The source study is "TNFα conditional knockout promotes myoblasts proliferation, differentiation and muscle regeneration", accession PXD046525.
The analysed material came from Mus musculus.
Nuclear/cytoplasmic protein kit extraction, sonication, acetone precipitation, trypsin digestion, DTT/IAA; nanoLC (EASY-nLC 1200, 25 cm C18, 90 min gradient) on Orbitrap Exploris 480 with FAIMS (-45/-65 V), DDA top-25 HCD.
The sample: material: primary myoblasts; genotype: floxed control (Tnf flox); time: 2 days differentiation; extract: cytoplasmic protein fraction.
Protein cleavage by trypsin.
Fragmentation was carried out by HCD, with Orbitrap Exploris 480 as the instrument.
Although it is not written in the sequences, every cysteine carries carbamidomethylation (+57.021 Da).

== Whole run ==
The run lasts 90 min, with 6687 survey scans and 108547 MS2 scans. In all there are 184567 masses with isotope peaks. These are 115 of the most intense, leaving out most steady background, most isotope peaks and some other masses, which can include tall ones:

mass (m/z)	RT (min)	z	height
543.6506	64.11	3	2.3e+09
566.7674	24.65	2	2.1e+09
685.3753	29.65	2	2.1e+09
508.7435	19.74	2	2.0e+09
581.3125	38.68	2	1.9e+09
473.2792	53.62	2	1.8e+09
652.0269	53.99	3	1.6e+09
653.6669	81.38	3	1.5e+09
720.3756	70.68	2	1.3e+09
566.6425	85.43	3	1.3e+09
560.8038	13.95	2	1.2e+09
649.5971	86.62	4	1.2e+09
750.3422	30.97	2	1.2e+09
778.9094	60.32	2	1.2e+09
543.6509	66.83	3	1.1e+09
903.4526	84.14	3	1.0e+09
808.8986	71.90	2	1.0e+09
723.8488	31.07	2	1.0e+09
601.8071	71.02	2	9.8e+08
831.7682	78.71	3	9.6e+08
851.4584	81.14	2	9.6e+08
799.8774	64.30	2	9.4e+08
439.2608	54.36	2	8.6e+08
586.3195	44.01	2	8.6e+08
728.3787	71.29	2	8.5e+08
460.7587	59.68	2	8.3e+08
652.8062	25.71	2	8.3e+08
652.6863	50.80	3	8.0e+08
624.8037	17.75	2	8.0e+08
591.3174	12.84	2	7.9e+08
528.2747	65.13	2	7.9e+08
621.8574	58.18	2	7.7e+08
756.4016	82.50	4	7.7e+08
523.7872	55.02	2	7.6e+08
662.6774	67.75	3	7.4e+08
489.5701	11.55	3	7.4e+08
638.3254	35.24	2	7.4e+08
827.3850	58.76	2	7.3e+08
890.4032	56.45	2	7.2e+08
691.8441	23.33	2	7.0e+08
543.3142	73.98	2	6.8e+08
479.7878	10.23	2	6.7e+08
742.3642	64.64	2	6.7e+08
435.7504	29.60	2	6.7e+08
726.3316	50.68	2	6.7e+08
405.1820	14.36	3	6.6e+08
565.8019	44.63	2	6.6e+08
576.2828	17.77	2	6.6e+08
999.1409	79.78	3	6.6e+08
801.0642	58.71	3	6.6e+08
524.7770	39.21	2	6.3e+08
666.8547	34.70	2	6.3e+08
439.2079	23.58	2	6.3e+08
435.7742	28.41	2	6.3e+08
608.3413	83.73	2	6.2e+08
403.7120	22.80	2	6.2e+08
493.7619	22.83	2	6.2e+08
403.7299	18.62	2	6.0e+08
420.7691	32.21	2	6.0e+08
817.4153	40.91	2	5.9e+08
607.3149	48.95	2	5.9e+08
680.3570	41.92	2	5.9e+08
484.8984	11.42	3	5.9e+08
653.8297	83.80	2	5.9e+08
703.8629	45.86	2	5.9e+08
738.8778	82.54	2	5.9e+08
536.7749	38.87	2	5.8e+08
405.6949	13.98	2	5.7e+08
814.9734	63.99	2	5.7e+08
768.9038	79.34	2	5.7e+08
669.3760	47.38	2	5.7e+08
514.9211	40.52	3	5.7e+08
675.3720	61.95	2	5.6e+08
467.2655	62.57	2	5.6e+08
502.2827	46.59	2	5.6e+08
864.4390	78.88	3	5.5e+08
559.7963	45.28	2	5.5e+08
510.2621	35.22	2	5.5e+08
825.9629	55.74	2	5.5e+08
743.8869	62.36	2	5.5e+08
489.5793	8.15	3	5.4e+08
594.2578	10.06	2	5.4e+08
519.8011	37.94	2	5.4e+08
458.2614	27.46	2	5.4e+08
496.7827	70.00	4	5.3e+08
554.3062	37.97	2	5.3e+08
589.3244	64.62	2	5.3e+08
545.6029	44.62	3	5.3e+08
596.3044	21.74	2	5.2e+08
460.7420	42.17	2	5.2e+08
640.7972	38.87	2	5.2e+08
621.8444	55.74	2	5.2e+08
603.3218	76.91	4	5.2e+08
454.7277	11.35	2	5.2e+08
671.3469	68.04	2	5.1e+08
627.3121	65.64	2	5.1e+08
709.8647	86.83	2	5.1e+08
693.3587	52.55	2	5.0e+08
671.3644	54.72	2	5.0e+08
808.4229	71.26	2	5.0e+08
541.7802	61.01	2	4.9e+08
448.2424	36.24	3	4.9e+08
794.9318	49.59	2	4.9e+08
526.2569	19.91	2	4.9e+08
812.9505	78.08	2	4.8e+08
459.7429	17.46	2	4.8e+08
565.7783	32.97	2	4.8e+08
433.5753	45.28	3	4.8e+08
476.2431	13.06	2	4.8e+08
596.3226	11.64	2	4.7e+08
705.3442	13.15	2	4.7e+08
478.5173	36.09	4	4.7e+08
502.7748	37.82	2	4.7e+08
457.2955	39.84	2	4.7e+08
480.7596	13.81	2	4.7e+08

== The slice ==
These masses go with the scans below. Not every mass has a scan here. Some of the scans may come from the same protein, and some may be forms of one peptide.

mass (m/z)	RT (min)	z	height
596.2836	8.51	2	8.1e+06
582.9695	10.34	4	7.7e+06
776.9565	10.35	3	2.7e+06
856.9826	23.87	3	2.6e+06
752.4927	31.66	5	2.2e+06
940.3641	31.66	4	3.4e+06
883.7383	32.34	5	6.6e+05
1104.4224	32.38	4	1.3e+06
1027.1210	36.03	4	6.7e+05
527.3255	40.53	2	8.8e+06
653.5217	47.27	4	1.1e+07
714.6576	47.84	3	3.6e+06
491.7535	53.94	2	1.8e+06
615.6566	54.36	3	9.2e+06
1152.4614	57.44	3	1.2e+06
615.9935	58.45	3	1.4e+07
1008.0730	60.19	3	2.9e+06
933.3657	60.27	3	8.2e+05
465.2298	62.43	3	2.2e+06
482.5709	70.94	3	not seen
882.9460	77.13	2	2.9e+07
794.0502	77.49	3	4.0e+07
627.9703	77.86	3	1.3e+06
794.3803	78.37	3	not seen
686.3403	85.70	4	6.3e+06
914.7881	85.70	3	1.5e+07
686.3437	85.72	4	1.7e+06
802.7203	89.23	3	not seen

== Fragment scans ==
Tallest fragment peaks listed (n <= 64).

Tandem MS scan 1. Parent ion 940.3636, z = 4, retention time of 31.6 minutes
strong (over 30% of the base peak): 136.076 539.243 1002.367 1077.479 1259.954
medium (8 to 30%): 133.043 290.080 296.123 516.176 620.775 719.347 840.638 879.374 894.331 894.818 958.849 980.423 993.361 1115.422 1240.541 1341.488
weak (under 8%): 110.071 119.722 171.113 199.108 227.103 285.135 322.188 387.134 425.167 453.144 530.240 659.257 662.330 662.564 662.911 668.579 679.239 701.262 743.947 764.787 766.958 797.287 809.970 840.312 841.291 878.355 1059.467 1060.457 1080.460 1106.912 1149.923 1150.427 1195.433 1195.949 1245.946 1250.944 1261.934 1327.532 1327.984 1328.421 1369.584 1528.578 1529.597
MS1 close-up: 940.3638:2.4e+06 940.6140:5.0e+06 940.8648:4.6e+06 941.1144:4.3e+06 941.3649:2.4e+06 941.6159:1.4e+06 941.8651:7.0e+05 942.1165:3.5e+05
Explained peaks:
- 322.19: y2
- 662.33: y5
- 719.35: y6
- 879.37: y7
- 980.42: y8
- 1077.48: y9
- 539.24: y9++
- 1240.54: y10
- 620.78: y10++
- 1369.58: y11
- 1529.60: y12
- 878.36: y14++
- 285.14: b2
- 659.26: b5
- 1528.58: b12
- 764.79: b12++
- 894.33: b15++
- 958.85: b16++
- 1002.37: b17++
- 668.58: b17+++
- 1115.42: b19++
- 743.95: b19+++
- 1195.43: b20++
- 797.29: b20+++
- 1259.95: b21++
- 840.31: b21+++
- 1341.49: b22++
- 1059.47: y9-H2O
- 1060.46: y9-NH3
- 530.24: y9-H2O++
- 993.36: b17-H2O++
- 1106.91: b19-NH3++
- 1250.94: b21-H2O++
- 171.11: internal PT-CO
- 199.11: internal PT
- 227.10: internal PE
- 290.08: internal EC
- 387.13: internal PEC
- 453.14: internal CEY
- 516.18: internal PECE
- 679.24: internal PECEY
- 110.07: immonium H
- 133.04: immonium C(cam)
- 136.08: immonium Y
Candidates:
- HFVCDHDRDCADGSDESPECEYPTCGPNEFR [99%]

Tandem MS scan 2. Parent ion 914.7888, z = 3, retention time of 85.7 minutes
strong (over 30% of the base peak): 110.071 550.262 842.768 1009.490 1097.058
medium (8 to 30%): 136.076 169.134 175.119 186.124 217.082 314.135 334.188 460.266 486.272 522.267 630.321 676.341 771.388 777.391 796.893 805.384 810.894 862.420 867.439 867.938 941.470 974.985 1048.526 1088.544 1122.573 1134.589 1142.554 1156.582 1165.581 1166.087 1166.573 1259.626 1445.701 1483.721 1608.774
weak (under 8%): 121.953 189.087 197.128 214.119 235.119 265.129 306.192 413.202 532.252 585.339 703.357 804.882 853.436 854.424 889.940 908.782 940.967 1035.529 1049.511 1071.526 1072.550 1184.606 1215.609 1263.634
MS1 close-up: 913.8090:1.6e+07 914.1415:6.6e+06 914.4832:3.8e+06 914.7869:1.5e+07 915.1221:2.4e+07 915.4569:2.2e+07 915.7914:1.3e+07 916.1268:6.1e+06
Explained peaks:
- 175.12: y1
- 460.27: y3
- 676.34: y5
- 862.42: y6
- 1009.49: y7
- 1122.57: y8
- 1259.63: y9
- 630.32: y9++
- 1445.70: y11
- 1608.77: y12
- 804.88: y12++
- 854.42: y13++
- 889.94: y14++
- 974.99: y16++
- 1048.53: y17++
- 1097.06: y18++
- 1165.58: y19++
- 1263.63: y21++
- 217.08: b2
- 314.14: b3
- 413.20: b4
- 550.26: b5
- 1035.53: b10
- 1134.59: b11
- 1483.72: b14
- 810.89: b15++
- 867.44: b16++
- 940.97: b17++
- 1088.54: y18-NH3++
- 1156.58: y19-H2O++
- 532.25: b5-H2O
- 189.09: a2
- 522.27: a5
- 908.78: p-H2O+++
- 169.13: internal PV-CO
- 197.13: internal PV
- 235.12: internal HP
- 334.19: internal PVH
- 486.27: internal PFGLA
- 585.34: internal PFGLAV
- 110.07: immonium H
- 136.08: immonium Y
- 805.38: y12++ M+1
- 867.94: b16++ M+1
- 941.47: b17++ M+1
- 1166.09: y19++ M+1
Candidates:
- SEPVHPFGLAVYGEHIFWTDWVR [99%]

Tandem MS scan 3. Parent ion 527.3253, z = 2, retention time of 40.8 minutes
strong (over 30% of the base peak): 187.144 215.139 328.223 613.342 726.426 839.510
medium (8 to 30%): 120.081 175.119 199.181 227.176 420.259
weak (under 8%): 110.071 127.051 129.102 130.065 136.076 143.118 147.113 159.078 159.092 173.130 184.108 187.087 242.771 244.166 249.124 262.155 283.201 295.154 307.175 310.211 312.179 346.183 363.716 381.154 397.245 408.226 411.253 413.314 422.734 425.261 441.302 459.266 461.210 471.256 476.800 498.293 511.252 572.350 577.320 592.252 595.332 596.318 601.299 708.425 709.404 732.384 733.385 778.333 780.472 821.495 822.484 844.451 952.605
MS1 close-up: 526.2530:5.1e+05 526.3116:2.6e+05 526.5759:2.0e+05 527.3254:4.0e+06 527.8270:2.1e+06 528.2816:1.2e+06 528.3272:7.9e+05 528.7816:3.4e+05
Explained peaks:
- 175.12: y1
- 312.18: y2
- 425.26: y3
- 613.34: y5
- 307.18: y5++
- 726.43: y6
- 363.72: y6++
- 839.51: y7
- 420.26: y7++
- 476.80: y8++
- 215.14: b2
- 328.22: b3
- 295.15: y2-NH3
- 595.33: y5-H2O
- 596.32: y5-NH3
- 709.40: y6-NH3
- 821.50: y7-H2O
- 822.48: y7-NH3
- 411.25: y7-H2O++
- 310.21: b3-H2O
- 187.14: a2
- 199.18: internal LL-CO
- 227.18: internal LL
- 110.07: immonium H
Candidates:
- TLLISTLHR [99%]

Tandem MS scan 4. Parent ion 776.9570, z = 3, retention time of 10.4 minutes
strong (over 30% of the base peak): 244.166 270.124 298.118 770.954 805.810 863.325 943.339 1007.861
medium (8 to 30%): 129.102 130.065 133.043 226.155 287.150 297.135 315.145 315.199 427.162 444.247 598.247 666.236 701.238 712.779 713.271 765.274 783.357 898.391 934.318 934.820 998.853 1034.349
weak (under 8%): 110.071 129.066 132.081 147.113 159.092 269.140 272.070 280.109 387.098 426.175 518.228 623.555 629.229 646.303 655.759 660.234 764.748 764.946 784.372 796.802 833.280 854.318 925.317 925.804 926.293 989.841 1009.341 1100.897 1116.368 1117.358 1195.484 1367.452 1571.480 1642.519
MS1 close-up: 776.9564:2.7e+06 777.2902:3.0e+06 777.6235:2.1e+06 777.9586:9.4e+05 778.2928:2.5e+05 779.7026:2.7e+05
Explained peaks:
- 147.11: y1
- 244.17: y2
- 315.20: y3
- 444.25: y4
- 646.30: y6
- 783.36: y7
- 898.39: y8
- 518.23: y9++
- 1195.48: y10
- 598.25: y10++
- 655.76: y11++
- 712.78: y12++
- 805.81: y14++
- 863.33: y15++
- 943.34: y16++
- 629.23: y16+++
- 1007.86: y17++
- 1100.90: y18++
- 315.15: b2
- 129.10: y1-H2O
- 226.16: y2-H2O
- 796.80: y14-H2O++
- 854.32: y15-H2O++
- 934.82: y16-NH3++
- 998.85: y17-H2O++
- 297.14: b2-H2O
- 298.12: b2-NH3
- 426.18: b3-H2O
- 427.16: b3-NH3
- 701.24: b5-H2O
- 1116.37: b9-H2O
- 1117.36: b9-NH3
- 764.75: b12-H2O++
- 833.28: b13-H2O++
- 1034.35: b17-H2O++
- 287.15: a2
- 770.95: p-H2O+++
- 110.07: immonium H
- 133.04: immonium C(cam)
- 159.09: immonium W
Candidates:
- QWECDGENDCHDHSDEAPK [99%]

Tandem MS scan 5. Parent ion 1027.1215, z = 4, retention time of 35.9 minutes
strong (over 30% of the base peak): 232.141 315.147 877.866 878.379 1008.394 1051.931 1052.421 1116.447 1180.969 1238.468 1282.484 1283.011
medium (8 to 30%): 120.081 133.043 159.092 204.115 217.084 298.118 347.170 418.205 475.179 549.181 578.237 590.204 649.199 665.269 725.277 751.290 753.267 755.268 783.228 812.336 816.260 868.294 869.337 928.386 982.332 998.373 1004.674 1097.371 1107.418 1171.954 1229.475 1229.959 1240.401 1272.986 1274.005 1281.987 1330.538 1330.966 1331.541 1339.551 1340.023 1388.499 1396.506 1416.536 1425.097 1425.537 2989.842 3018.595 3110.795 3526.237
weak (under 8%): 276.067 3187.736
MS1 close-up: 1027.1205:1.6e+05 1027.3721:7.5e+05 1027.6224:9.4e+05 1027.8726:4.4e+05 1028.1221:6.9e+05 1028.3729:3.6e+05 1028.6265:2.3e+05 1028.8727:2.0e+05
Explained peaks:
- 232.14: y2
- 347.17: y3
- 418.21: y4
- 578.24: y5
- 665.27: y6
- 812.34: y7
- 751.29: y13++
- 877.87: y15++
- 928.39: y16++
- 1008.39: y17++
- 1051.93: y18++
- 1116.45: y19++
- 1180.97: y20++
- 1238.47: y21++
- 1281.99: y22++
- 1396.51: y24++
- 315.15: b2
- 475.18: b3
- 590.20: b4
- 753.27: b5
- 868.29: b6
- 982.33: b7
- 1097.37: b8
- 869.34: y15-NH3++
- 1107.42: y19-H2O++
- 1171.95: y20-H2O++
- 1229.48: y21-H2O++
- 1229.96: y21-NH3++
- 1272.99: y22-H2O++
- 1416.54: y25-NH3++
- 298.12: b2-NH3
- 725.28: a5
- 217.08: internal ES
- 276.07: internal CD
- 120.08: immonium F
- 133.04: immonium C(cam)
- 159.09: immonium W
- 1282.48: y22++ M+1
Candidates:
- WQCDYDNDCGDNSDEESCTPRPCSESEFSCAN[Deamidated]GR [99%]

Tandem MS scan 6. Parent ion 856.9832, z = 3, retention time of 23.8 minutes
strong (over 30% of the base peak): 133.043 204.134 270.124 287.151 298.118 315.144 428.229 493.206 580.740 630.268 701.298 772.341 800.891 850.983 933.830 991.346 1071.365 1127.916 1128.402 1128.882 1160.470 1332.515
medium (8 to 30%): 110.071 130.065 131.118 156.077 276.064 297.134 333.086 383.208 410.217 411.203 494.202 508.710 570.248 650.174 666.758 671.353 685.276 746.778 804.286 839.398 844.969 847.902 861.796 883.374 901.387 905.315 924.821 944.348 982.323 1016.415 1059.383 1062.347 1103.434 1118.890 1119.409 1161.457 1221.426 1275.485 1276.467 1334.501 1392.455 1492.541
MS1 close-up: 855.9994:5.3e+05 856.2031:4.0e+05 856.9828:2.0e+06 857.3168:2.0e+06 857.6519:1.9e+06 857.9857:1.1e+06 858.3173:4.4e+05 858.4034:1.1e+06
Explained peaks:
- 204.13: y2
- 493.21: y4
- 630.27: y5
- 701.30: y6
- 772.34: y7
- 901.39: y8
- 1016.42: y9
- 508.71: y9++
- 1103.43: y10
- 1160.47: y11
- 580.74: y11++
- 1275.49: y12
- 1332.52: y13
- 666.76: y13++
- 1492.54: y14
- 746.78: y14++
- 804.29: y15++
- 861.80: y16++
- 905.32: y17++
- 933.83: y18++
- 991.35: y19++
- 1071.37: y20++
- 1127.92: y21++
- 315.14: b2
- 428.23: b3
- 1118.89: b20++
- 883.37: y8-H2O
- 924.82: y18-H2O++
- 982.32: y19-H2O++
- 1062.35: y20-H2O++
- 297.13: b2-H2O
- 298.12: b2-NH3
- 410.22: b3-H2O
- 411.20: b3-NH3
- 570.25: b4-H2O
- 685.28: b5-H2O
- 944.35: b8-H2O
- 1059.38: b9-H2O
- 1392.46: b12-NH3
- 287.15: a2
- 850.98: p-H2O+++
- 276.06: internal CD
- 333.09: internal CDG
- 110.07: immonium H
- 133.04: immonium C(cam)
Candidates:
- QWLCDGSDDCGDGSDEAAHCEGK [99%]

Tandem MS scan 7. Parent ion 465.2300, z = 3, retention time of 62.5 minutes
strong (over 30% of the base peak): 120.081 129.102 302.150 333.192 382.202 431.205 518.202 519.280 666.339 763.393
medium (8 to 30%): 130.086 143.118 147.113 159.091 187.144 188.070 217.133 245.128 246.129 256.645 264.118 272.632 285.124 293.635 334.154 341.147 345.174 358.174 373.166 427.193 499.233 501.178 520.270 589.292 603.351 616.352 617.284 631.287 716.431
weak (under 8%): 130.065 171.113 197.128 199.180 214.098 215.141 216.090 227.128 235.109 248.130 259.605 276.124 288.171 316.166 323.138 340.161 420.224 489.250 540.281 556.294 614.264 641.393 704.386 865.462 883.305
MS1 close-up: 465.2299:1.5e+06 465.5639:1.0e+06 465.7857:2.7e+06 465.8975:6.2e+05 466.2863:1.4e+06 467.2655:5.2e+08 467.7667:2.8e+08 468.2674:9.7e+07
Explained peaks:
- 147.11: y1
- 333.19: y2
- 666.34: y4
- 763.39: y5
- 382.20: y5++
- 358.17: b3
- 518.20: b4
- 259.61: b4++
- 631.29: b5
- 129.10: y1-H2O
- 130.09: y1-NH3
- 316.17: y2-NH3
- 340.16: b3-H2O
- 341.15: b3-NH3
- 501.18: b4-NH3
- 614.26: b5-NH3
- 217.13: internal PF-CO
- 245.13: internal PF
- 334.15: internal FW
- 373.17: internal WW
- 431.21: internal PFW
- 617.28: internal PFWW
- 120.08: immonium F
- 159.09: immonium W
Candidates:
- NDKCIPFWWK [99%]

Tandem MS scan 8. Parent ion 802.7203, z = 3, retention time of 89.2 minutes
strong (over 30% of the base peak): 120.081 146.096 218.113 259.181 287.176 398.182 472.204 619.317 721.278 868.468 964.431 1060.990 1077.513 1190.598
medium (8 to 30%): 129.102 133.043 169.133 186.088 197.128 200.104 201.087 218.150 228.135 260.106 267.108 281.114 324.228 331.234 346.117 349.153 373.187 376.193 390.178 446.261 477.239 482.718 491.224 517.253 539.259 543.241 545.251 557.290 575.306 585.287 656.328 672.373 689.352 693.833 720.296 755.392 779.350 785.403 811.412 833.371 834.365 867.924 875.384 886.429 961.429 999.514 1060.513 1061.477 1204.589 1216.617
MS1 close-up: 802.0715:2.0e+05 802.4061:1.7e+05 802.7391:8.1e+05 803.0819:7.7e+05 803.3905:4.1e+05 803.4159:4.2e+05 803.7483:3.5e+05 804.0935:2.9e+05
Explained peaks:
- 376.19: y4
- 491.22: y5
- 720.30: y7
- 833.37: y8
- 961.43: y9
- 545.25: y10++
- 1060.51: y19++
- 287.18: b2
- 886.43: b7
- 517.25: b8++
- 1204.59: b10
- 259.18: a2
- 120.08: immonium F
Candidates:
- [Delta:H(2)C(2)]-IFFSDIHFGNIQQINDDGSGR [90%]

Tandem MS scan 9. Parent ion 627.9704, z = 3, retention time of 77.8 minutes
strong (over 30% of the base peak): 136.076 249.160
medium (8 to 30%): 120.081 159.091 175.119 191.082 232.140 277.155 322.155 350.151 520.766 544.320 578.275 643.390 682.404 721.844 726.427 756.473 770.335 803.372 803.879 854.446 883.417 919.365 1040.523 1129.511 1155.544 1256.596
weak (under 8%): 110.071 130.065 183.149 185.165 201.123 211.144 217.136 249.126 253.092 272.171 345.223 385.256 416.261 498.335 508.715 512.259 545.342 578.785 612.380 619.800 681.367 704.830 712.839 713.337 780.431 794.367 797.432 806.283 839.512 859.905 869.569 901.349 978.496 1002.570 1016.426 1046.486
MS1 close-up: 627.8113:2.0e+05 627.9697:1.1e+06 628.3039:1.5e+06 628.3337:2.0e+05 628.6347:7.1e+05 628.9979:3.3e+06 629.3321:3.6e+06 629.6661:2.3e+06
Explained peaks:
- 175.12: y1
- 232.14: y2
- 345.22: y3
- 545.34: y5
- 682.40: y6
- 797.43: y7
- 854.45: y8
- 1040.52: y9
- 520.77: y9++
- 1155.54: y10
- 578.28: y10++
- 1256.60: y11
- 721.84: y12++
- 803.37: y13++
- 859.91: y14++
- 277.16: b2
- 512.26: y9-NH3++
- 619.80: y11-H2O++
- 712.84: y12-H2O++
- 713.34: y12-NH3++
- 794.37: y13-H2O++
- 249.16: a2
- 201.12: internal SL
- 253.09: internal DH
- 322.16: internal YW-CO
- 350.15: internal YW
- 110.07: immonium H
- 136.08: immonium Y
- 159.09: immonium W
- 803.88: y13++ M+1
Candidates:
- YLYWTDWGDHSLIGR [99%]

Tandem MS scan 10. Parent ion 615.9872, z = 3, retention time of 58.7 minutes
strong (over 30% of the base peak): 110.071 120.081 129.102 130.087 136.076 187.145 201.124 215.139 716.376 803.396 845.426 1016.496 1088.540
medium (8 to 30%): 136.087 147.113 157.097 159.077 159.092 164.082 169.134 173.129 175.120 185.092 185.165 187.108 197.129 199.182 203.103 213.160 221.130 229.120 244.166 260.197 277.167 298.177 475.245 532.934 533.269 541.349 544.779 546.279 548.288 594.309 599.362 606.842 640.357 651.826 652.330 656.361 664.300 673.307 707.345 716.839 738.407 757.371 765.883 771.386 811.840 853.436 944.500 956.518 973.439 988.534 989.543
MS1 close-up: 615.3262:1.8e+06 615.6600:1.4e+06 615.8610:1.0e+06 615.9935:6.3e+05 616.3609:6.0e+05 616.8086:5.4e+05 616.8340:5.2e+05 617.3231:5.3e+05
Explained peaks:
- 175.12: y1
- 475.25: y3
- 546.28: y4
- 716.38: y6
- 845.43: y7
- 944.50: y8
- 1088.54: y10
- 544.78: y10++
- 594.31: y11++
- 651.83: y12++
- 765.88: y14++
- 203.10: b2
- 707.35: y13-H2O++
- 757.37: y14-NH3++
- 185.09: b2-H2O
- 298.18: b3-H2O
- 110.07: immonium H
- 136.08: immonium Y
- 652.33: y12++ M+1
Candidates:
- TTIVEN[Deamidated]VGSVEGLAYHR [90%]

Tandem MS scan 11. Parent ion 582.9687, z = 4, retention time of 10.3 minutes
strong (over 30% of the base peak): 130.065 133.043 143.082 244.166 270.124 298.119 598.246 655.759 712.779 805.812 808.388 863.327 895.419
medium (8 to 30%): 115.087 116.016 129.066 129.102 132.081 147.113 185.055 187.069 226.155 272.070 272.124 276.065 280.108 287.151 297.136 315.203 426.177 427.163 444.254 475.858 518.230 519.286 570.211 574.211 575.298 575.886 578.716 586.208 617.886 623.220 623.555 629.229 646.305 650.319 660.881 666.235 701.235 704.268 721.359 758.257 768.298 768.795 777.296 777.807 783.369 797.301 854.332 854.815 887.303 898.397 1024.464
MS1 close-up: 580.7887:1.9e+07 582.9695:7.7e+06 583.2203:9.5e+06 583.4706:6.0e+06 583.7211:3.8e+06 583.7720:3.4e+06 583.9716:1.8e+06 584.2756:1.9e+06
The same neutral mass as scan 4, at another charge and at about the same time. Shared peaks include scan 4's y8, y9++, y10++, y11++, y12++, y14++, y15++ and y16+++.
Explained peaks:
- 147.11: y1
- 244.17: y2
- 315.20: y3
- 646.31: y6
- 783.37: y7
- 898.40: y8
- 518.23: y9++
- 598.25: y10++
- 655.76: y11++
- 712.78: y12++
- 777.30: y13++
- 805.81: y14++
- 863.33: y15++
- 575.89: y15+++
- 629.23: y16+++
- 129.10: y1-H2O
- 226.16: y2-H2O
- 704.27: y12-NH3++
- 768.30: y13-H2O++
- 768.80: y13-NH3++
- 797.30: y14-NH3++
- 854.82: y15-NH3++
- 297.14: b2-H2O
- 298.12: b2-NH3
- 426.18: b3-H2O
- 427.16: b3-NH3
- 586.21: b4-H2O
- 701.24: b5-H2O
- 758.26: b6-H2O
- 887.30: b7-H2O
- 287.15: a2
- 578.72: p-NH3++++
- 276.07: internal CD
- 133.04: immonium C(cam)
Candidates:
- QWECDGENDCHDHSDEAPK [99%]
Probably co-isolated: AAESSAMAATEK, 2+, precursor 583.77. Ions: b2 143.08, b3 272.12, y6 650.32, y7 721.36, y8 808.39, y9 895.42, y10 1024.46

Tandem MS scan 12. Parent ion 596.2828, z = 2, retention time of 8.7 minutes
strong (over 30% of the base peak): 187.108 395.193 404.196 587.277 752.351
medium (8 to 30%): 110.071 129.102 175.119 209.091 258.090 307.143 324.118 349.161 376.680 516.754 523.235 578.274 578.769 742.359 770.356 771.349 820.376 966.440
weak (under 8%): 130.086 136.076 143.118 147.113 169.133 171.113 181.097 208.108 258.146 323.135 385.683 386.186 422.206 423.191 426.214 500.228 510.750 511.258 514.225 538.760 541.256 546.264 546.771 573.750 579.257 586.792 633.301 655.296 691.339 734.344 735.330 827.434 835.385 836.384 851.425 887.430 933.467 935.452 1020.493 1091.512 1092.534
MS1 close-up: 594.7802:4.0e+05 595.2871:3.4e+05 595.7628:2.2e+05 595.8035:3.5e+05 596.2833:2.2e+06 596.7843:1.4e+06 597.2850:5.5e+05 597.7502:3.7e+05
Explained peaks:
- 147.11: y1
- 307.14: y2
- 404.20: y3
- 541.26: y4
- 655.30: y5
- 752.35: y6
- 376.68: y6++
- 851.43: y7
- 426.21: y7++
- 966.44: y8
- 523.24: b9++
- 129.10: y1-H2O
- 130.09: y1-NH3
- 386.19: y3-H2O
- 735.33: y6-NH3
- 208.11: b2-H2O
- 209.09: b2-NH3
- 323.14: b3-H2O
- 324.12: b3-NH3
- 422.21: b4-H2O
- 423.19: b4-NH3
- 633.30: b6-H2O
- 770.36: b7-H2O
- 771.35: b7-NH3
- 385.68: b7-H2O++
- 514.23: b9-H2O++
- 587.28: p-H2O++
- 258.09: internal PC
- 349.16: internal PNH
- 110.07: immonium H
Candidates:
- QPDVPNHPCK [99%]
Probably co-isolated: VASLEESKGDR, 2+, precursor 595.81. Ions: b2 171.11, y1 175.12, b3 258.15, y6 691.34, y7 820.38, y8 933.47, y9 1020.49

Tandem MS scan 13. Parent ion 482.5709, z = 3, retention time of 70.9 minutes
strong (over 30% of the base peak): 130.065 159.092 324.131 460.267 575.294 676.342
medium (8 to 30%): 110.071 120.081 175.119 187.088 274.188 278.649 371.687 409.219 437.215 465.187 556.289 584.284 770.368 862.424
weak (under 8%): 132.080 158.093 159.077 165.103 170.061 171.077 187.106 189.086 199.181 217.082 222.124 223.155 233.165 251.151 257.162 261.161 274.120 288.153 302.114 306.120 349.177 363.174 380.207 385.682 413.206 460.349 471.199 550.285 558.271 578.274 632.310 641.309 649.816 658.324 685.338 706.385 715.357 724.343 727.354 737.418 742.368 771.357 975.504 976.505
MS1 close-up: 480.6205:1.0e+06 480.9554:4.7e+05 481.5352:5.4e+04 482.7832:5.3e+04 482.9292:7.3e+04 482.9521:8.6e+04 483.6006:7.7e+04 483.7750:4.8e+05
Relative to scan 2, the neutral mass is about 1296.65 Da lighter. The peaks in common include that scan's y1, y3, y5 and y6.
Explained peaks:
- 175.12: y1
- 274.19: y2
- 460.27: y3
- 575.29: y4
- 288.15: y4++
- 676.34: y5
- 862.42: y6
- 324.13: b3
- 437.22: b4
- 584.28: b5
- 770.37: b6
- 385.68: b6++
- 158.09: y1-NH3
- 257.16: y2-NH3
- 222.12: y3-NH3++
- 558.27: y4-NH3
- 306.12: b3-H2O
- 159.08: a2
- 409.22: a4
- 556.29: a5
- 742.37: a6
- 189.09: internal TD-CO
- 217.08: internal TD
- 223.16: internal HI-CO
- 233.17: internal IF-CO
- 251.15: internal HI
- 261.16: internal IF
- 274.12: internal DW-CO
- 302.11: internal DW
- 110.07: immonium H
- 120.08: immonium F
- 159.09: immonium W
Candidates:
- GEHIFWTDWVR [99%]

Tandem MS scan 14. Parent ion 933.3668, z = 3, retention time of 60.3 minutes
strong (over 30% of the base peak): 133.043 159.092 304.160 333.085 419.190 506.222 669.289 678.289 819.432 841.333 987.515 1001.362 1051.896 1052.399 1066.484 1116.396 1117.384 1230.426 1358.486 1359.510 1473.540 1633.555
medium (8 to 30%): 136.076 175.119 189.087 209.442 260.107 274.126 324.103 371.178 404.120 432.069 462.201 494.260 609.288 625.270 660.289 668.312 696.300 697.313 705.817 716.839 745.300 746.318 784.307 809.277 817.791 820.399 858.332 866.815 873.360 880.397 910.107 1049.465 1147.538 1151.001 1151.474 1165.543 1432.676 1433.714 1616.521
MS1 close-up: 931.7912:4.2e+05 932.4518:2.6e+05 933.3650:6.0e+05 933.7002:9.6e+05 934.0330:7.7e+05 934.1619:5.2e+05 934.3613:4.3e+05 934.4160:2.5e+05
Explained peaks:
- 175.12: y1
- 304.16: y2
- 419.19: y3
- 506.22: y4
- 669.29: y5
- 784.31: y6
- 841.33: y7
- 1001.36: y8
- 1116.40: y9
- 1230.43: y10
- 1358.49: y12
- 1473.54: y13
- 1633.56: y14
- 866.82: y15++
- 1051.90: y18++
- 189.09: b2
- 462.20: b4
- 625.27: b5
- 696.30: b6
- 880.40: b8
- 1066.48: b9
- 1165.54: b10
- 1616.52: y14-NH3
- 678.29: b6-H2O
- 1147.54: b10-H2O
- 668.31: a6
- 260.11: internal VC
- 324.10: internal CY
- 333.09: internal CDG
- 745.30: internal PSWVCD
- 133.04: immonium C(cam)
- 136.08: immonium Y
- 159.09: immonium W
- 1052.40: y18++ M+1
Candidates:
- TSLCYAPSWVCDGANDCGDYSDER [99%]

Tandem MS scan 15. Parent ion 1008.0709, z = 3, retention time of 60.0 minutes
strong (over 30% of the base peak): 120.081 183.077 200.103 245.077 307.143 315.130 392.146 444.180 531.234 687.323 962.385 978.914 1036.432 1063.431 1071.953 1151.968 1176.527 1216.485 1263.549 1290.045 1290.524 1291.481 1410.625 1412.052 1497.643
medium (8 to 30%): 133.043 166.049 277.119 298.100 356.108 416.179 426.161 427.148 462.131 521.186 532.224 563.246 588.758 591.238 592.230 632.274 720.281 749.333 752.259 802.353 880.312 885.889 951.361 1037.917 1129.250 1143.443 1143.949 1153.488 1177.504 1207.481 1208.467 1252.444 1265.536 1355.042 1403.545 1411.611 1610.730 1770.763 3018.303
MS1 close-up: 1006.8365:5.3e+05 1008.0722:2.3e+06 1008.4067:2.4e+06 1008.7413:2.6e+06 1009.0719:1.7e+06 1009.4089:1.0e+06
Explained peaks:
- 307.14: y2
- 531.23: y4
- 687.32: y6
- 802.35: y7
- 962.39: y8
- 1063.43: y9
- 532.22: y9++
- 1176.53: y10
- 588.76: y10++
- 1263.55: y11
- 632.27: y11++
- 1410.63: y12
- 1497.64: y13
- 749.33: y13++
- 1610.73: y14
- 1770.76: y15
- 885.89: y15++
- 978.91: y17++
- 1036.43: y18++
- 1071.95: y19++
- 1151.97: y20++
- 1216.49: y21++
- 1412.05: y24++
- 200.10: b2
- 315.13: b3
- 444.18: b4
- 591.24: b5
- 720.28: b6
- 880.31: b7
- 951.36: b8
- 1252.44: b11
- 1143.44: y20-NH3++
- 1207.48: y21-H2O++
- 1403.55: y24-NH3++
- 183.08: b2-NH3
- 298.10: b3-NH3
- 426.16: b4-H2O
- 427.15: b4-NH3
- 416.18: a4
- 563.25: a5
- 245.08: internal DE
- 277.12: internal EF
- 392.15: internal DEF
- 462.13: internal N[Deamidated]GEC
- 521.19: internal DEFE
- 120.08: immonium F
- 133.04: immonium C(cam)
- 1143.95: y20-NH3++ M+1
Candidates:
- AQDEFECAN[Deamidated]GECISFSLTCDGVSHCK [99%]

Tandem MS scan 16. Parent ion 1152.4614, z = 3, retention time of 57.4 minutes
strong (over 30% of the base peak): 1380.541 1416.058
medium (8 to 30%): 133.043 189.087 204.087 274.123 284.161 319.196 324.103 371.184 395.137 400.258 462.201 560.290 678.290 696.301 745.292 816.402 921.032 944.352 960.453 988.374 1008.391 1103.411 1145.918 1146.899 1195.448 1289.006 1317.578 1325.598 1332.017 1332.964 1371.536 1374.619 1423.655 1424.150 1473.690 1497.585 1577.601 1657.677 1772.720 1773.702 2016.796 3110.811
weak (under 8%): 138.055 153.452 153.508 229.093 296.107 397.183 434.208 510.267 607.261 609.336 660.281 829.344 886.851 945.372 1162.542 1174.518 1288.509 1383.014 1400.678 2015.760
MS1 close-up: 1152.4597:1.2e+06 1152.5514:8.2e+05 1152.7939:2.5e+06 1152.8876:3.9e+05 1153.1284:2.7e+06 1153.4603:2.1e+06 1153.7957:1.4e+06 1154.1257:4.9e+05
Relative to scan 14, the neutral mass is about 657.28 Da heavier. Recurring here: scan 14's b2, b4 and b6. Shifted by that mass, divided by the ion's charge: that scan's y15++ to 1195.45 (y21++ here), y18++ to 1380.54 (y24++ here).
Explained peaks:
- 400.26: y4
- 560.29: y5
- 960.45: y8
- 1325.60: y11
- 1657.68: y14
- 829.34: y14++
- 1772.72: y15
- 886.85: y15++
- 944.35: y16++
- 1008.39: y18++
- 1145.92: y20++
- 1195.45: y21++
- 1288.51: y22++
- 1332.02: y23++
- 1380.54: y24++
- 1416.06: y25++
- 1577.60: y27++
- 189.09: b2
- 462.20: b4
- 696.30: b6
- 1497.59: b13
- 2015.76: b18
- 1371.54: y24-H2O++
- 284.16: b3-H2O
- 607.26: b5-H2O
- 678.29: b6-H2O
- 434.21: a4
- 274.12: internal LC
- 296.11: internal CY-CO
- 324.10: internal CY
- 395.14: internal CYA
- 133.04: immonium C(cam)
- 1289.01: y22++ M+1
Candidates:
- TSLCYAPSWVCDGAN[Deamidated]DCGDYSDERDCPGVK [98%]

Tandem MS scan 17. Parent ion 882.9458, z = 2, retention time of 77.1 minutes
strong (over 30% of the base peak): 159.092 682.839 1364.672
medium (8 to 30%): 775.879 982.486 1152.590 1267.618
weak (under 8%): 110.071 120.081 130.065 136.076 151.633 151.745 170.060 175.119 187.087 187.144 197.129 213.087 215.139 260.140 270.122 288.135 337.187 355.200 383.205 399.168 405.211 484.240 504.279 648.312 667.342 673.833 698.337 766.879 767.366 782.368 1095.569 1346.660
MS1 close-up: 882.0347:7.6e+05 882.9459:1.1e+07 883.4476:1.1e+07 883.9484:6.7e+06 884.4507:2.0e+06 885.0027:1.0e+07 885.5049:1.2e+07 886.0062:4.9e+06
Explained peaks:
- 175.12: y1
- 405.21: y3
- 504.28: y4
- 667.34: y5
- 782.37: y6
- 982.49: y8
- 1095.57: y9
- 1152.59: y10
- 1267.62: y11
- 1364.67: y12
- 682.84: y12++
- 775.88: y13++
- 215.14: b2
- 1346.66: y12-H2O
- 673.83: y12-H2O++
- 766.88: y13-H2O++
- 767.37: y13-NH3++
- 197.13: b2-H2O
- 383.21: b3-H2O
- 187.14: a2
- 213.09: internal PN[Deamidated]
- 260.14: internal TW-CO
- 270.12: internal TW-H2O
- 288.14: internal TW
- 399.17: internal WPN[Deamidated]
- 484.24: internal PN[Deamidated]GLT
- 136.08: immonium Y
- 159.09: immonium W
Candidates:
- ITWPN[Deamidated]GLTVDYVTER [99%]

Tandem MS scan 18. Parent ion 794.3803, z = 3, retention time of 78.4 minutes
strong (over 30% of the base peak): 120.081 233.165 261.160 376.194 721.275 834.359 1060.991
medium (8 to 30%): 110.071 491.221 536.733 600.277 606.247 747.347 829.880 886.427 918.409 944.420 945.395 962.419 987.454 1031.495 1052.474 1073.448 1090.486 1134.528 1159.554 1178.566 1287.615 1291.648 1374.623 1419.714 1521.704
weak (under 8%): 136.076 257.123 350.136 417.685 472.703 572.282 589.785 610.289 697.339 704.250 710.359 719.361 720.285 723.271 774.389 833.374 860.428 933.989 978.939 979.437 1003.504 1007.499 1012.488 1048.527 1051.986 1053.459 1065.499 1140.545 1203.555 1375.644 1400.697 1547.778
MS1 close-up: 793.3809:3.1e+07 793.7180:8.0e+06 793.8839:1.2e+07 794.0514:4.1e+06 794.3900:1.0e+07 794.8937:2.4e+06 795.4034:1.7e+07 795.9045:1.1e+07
Explained peaks:
- 376.19: y4
- 491.22: y5
- 606.25: y6
- 721.28: y7
- 834.36: y8
- 417.69: y8++
- 962.42: y9
- 1090.49: y10
- 1203.56: y11
- 1374.62: y13
- 1521.70: y14
- 829.88: y15++
- 886.43: y16++
- 987.45: y18++
- 1060.99: y19++
- 1134.53: y20++
- 261.16: b2
- 610.29: b5
- 860.43: b7
- 1007.50: b8
- 1178.57: b10
- 589.79: b10++
- 1291.65: b11
- 1419.71: b12
- 710.36: b12++
- 1547.78: b13
- 774.39: b13++
- 704.25: y7-NH3
- 944.42: y9-H2O
- 945.40: y9-NH3
- 472.70: y9-H2O++
- 1073.45: y10-NH3
- 536.73: y10-H2O++
- 978.94: y18-NH3++
- 1051.99: y19-H2O++
- 1052.47: y19-NH3++
- 233.17: a2
- 257.12: internal QQ
- 350.14: internal FSD
- 110.07: immonium H
- 120.08: immonium F
- 979.44: y18-NH3++ M+1
Candidates:
- IFFSDIHFGNIQQIN[Deamidated]DDGSGR [99%]

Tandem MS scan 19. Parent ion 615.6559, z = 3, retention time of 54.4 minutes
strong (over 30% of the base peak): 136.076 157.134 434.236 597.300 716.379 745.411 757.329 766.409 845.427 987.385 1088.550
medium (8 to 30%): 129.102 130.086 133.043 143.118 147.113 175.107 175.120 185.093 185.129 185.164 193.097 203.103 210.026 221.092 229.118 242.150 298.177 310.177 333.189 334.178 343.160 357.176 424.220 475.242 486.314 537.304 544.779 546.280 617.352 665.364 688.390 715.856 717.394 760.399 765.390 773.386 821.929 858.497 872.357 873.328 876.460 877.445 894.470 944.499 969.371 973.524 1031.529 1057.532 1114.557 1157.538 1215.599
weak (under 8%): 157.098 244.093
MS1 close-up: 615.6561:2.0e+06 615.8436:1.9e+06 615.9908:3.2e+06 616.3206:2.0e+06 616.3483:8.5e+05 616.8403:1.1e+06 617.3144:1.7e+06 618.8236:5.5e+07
Compared with scan 10, this peptide measures about 0.99 Da lighter. Recurring here: scan 10's y1, y3, y4, y6, y7, y8, y10 and y10++. Shifted by that mass, divided by the ion's charge: scan 10's y14++ to 765.39.
Explained peaks:
- 175.12: y1
- 475.24: y3
- 546.28: y4
- 716.38: y6
- 845.43: y7
- 944.50: y8
- 1031.53: y9
- 1088.55: y10
- 544.78: y10++
- 715.86: y13++
- 765.39: y14++
- 821.93: y15++
- 203.10: b2
- 185.09: b2-H2O
- 298.18: b3-H2O
- 175.11: a2
- 242.15: internal GLA
- 343.16: internal VEN
- 136.08: immonium Y
Candidates:
- TTIVENVGSVEGLAYHR [99%]
Probably co-isolated: KLLMMAGIDDCYTSAR, 3+, precursor 615.63. Ions: y3 333.19, y4 434.24, b4 486.31, y5 597.30, b5 617.35, b6 688.39, b7 745.41, y6 757.33, b8 858.50, y7 872.36, b9 973.52, y8 987.39

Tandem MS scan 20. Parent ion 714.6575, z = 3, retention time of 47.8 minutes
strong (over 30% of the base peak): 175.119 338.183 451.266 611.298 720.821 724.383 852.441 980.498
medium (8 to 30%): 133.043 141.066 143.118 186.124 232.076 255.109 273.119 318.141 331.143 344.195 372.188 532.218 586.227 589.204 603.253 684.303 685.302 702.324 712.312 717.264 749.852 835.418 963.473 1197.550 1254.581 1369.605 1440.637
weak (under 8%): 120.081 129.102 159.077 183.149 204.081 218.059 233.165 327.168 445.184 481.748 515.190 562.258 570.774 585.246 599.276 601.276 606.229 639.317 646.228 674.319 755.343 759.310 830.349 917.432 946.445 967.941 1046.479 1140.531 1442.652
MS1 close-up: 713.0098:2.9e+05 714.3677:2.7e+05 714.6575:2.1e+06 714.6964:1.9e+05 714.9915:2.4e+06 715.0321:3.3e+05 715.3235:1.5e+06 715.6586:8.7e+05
Explained peaks:
- 175.12: y1
- 338.18: y2
- 451.27: y3
- 611.30: y4
- 724.38: y5
- 852.44: y6
- 980.50: y7
- 1140.53: y8
- 570.77: y8++
- 1197.55: y9
- 599.28: y9++
- 1254.58: y10
- 1369.61: y11
- 685.30: y11++
- 1440.64: y12
- 720.82: y12++
- 159.08: b2
- 273.12: b3
- 372.19: b4
- 532.22: b5
- 603.25: b6
- 702.32: b7
- 835.42: y6-NH3
- 963.47: y7-NH3
- 562.26: y8-NH3++
- 712.31: y12-NH3++
- 141.07: b2-H2O
- 255.11: b3-H2O
- 515.19: b5-NH3
- 585.25: b6-H2O
- 586.23: b6-NH3
- 344.20: a4
- 204.08: internal CA-CO
- 218.06: internal GC
- 232.08: internal CA
- 331.14: internal VCA
- 445.18: internal NVCA
- 133.04: immonium C(cam)
Candidates:
- GTNVCAVAN[Deamidated]GGCQQLCLYR [98%]

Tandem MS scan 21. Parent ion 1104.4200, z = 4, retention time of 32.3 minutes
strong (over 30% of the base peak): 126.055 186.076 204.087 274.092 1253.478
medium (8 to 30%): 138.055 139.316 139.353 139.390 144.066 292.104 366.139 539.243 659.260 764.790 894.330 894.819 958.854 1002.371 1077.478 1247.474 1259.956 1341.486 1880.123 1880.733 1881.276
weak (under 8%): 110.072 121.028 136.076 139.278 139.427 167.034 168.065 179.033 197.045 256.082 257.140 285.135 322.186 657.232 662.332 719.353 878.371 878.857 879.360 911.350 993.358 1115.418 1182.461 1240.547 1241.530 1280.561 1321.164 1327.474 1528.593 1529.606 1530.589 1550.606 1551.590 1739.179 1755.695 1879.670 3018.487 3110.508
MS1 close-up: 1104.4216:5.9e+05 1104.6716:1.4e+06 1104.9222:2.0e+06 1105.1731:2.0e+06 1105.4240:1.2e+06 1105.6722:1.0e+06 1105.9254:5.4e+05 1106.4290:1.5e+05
Explained peaks:
- 322.19: y2
- 662.33: y5
- 719.35: y6
- 1077.48: y9
- 539.24: y9++
- 1240.55: y10
- 1529.61: y12
- 1755.70: y14
- 878.37: y14++
- 1550.61: y26++
- 285.14: b2
- 659.26: b5
- 911.35: b7
- 1182.46: b9
- 1528.59: b12
- 764.79: b12++
- 894.33: b15++
- 958.85: b16++
- 1002.37: b17++
- 1115.42: b19++
- 1259.96: b21++
- 1341.49: b22++
- 993.36: b17-H2O++
- 257.14: a2
- 138.06: oxonium HexNAc fragment
- 144.07: oxonium HexNAc fragment
- 168.07: oxonium HexNAc-2H2O
- 186.08: oxonium HexNAc-H2O
- 204.09: oxonium HexNAc
- 274.09: oxonium NeuAc-H2O
- 292.10: oxonium NeuAc
- 366.14: oxonium HexHexNAc
- 657.23: oxonium HexHexNAcNeuAc
- 1253.48: Y0+++
- 1321.16: Y1+++
- 110.07: immonium H
- 136.08: immonium Y
Candidates:
- HFVCDHDRDCADGSDESPECEYPTCGPNEFR, carrying O-linked sugar of composition HexNAc1Hex1NeuAc1 (+656.228 Da) at an undetermined site [90%]

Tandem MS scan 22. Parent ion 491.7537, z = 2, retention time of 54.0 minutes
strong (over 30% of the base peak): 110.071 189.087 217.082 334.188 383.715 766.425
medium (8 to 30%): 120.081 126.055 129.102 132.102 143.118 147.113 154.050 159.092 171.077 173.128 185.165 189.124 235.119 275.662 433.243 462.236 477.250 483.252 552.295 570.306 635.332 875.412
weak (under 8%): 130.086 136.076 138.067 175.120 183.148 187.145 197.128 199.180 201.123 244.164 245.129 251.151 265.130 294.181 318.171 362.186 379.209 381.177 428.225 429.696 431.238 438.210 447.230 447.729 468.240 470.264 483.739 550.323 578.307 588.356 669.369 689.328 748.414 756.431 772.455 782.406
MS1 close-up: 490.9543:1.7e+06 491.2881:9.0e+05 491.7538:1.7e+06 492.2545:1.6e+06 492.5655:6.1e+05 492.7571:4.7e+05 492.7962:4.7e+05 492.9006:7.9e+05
Explained peaks:
- 132.10: y1
- 189.12: y2
- 433.24: y4
- 570.31: y5
- 669.37: y6
- 766.43: y7
- 383.72: y7++
- 217.08: b2
- 189.09: a2
- 197.13: internal PV
- 235.12: internal HP
- 245.13: internal PF
- 334.19: internal PVH
- 431.24: internal PVHP
- 578.31: internal PVHPF
- 635.33: internal PVHPFG
- 110.07: immonium H
- 120.08: immonium F
Candidates:
- SEPVHPFGL [99%]

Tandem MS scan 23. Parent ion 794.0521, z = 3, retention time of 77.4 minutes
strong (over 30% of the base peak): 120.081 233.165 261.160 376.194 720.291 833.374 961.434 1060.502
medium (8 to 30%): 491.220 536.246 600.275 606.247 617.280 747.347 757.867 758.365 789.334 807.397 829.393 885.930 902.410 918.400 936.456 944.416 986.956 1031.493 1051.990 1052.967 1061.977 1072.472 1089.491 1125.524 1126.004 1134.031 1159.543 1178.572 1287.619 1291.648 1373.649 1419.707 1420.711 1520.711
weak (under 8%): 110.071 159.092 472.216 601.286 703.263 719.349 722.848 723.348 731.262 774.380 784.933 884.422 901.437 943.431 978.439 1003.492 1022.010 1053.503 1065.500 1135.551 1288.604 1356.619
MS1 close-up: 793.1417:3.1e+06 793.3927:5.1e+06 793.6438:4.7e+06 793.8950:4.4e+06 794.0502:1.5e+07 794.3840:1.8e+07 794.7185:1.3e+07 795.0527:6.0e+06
Compared with scan 18, this peptide measures about 0.98 Da lighter. Recurring here: that scan's b2, b10, b11, b12, b13++, y4, y5 and y6. Moved by the same mass: that scan's y7 to 720.29, y8 to 833.37, y9 to 961.43, y10 to 1089.49, y13 to 1373.65.
Explained peaks:
- 376.19: y4
- 491.22: y5
- 606.25: y6
- 720.29: y7
- 833.37: y8
- 961.43: y9
- 1089.49: y10
- 1373.65: y13
- 1520.71: y14
- 829.39: y15++
- 885.93: y16++
- 986.96: y18++
- 1060.50: y19++
- 1134.03: y20++
- 261.16: b2
- 1178.57: b10
- 1291.65: b11
- 1419.71: b12
- 774.38: b13++
- 1031.49: b18++
- 703.26: y7-NH3
- 944.42: y9-NH3
- 472.22: y9-H2O++
- 1072.47: y10-NH3
- 536.25: y10-H2O++
- 1356.62: y13-NH3
- 978.44: y18-NH3++
- 1051.99: y19-NH3++
- 1125.52: y20-NH3++
- 936.46: b16-H2O++
- 233.17: a2
- 110.07: immonium H
- 120.08: immonium F
- 1420.71: b12 M+1
Candidates:
- IFFSDIHFGNIQQINDDGSGR [99%]

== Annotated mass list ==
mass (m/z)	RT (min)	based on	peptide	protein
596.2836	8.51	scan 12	QPDVPNHPCK	Lrp1
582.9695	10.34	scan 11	QWECDGENDCHDHSDEAPK	Lrp1
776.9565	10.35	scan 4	QWECDGENDCHDHSDEAPK	Lrp1
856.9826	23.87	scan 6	QWLCDGSDDCGDGSDEAAHCEGK	Lrp1
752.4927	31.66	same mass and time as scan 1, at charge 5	HFVCDHDRDCADGSDESPECEYPTCGPNEFR	Lrp1
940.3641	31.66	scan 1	HFVCDHDRDCADGSDESPECEYPTCGPNEFR	Lrp1
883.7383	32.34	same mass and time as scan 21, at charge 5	HFVCDHDRDCADGSDESPECEYPTCGPNEFR with O-linked sugar of composition HexNAc1Hex1NeuAc1 (+656.228 Da) (unlocalised)	Lrp1
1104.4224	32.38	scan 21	HFVCDHDRDCADGSDESPECEYPTCGPNEFR, carrying O-linked sugar of composition HexNAc1Hex1NeuAc1 (+656.228 Da) at an undetermined site	Lrp1
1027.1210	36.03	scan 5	WQCDYDNDCGDNSDEESCTPRPCSESEFSCAN[Deamidated]GR	Lrp1
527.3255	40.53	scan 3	TLLISTLHR	Lrp1
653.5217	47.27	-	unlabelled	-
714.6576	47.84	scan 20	GTNVCAVAN[Deamidated]GGCQQLCLYR	Lrp1
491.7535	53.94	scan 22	SEPVHPFGL	Lrp1
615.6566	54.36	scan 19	TTIVENVGSVEGLAYHR	Lrp1
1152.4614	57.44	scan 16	TSLCYAPSWVCDGAN[Deamidated]DCGDYSDERDCPGVK	Lrp1
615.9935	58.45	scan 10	TTIVEN[Deamidated]VGSVEGLAYHR	Lrp1
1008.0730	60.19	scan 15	AQDEFECAN[Deamidated]GECISFSLTCDGVSHCK	Lrp1
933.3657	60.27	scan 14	TSLCYAPSWVCDGANDCGDYSDER	Lrp1
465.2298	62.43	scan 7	NDKCIPFWWK	Lrp1
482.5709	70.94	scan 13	GEHIFWTDWVR	Lrp1
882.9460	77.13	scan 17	ITWPN[Deamidated]GLTVDYVTER	Lrp1
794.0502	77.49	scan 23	IFFSDIHFGNIQQINDDGSGR	Lrp1
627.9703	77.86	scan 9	YLYWTDWGDHSLIGR	Lrp1
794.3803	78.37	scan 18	IFFSDIHFGNIQQIN[Deamidated]DDGSGR	Lrp1
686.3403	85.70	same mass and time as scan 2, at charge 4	SEPVHPFGLAVYGEHIFWTDWVR	Lrp1
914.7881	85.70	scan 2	SEPVHPFGLAVYGEHIFWTDWVR	Lrp1
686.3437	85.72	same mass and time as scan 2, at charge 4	SEPVHPFGLAVYGEHIFWTDWVR	Lrp1
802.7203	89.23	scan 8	[Delta:H(2)C(2)]-IFFSDIHFGNIQQINDDGSGR	Lrp1

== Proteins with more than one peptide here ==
- Scans 1, 2, 3, 4, 5, 6, 7, 8, 9, 10, 11, 12, 13, 14, 15, 16, 17, 18, 19, 20, 21, 22 and 23: 18 peptides of Prolow-density lipoprotein receptor-related protein 1 (Lrp1, Q91ZX7). These scans cover residues 2156-2174, 2256-2293, 2418-2440, 2527-2552, 2664-2693, 2751-2773, 2835-2865, 2876-2894, 3159-3173, 3189-3203, 3267-3275, 3287-3296, 3344-3353 and 3554-3587 of its 4545 residues.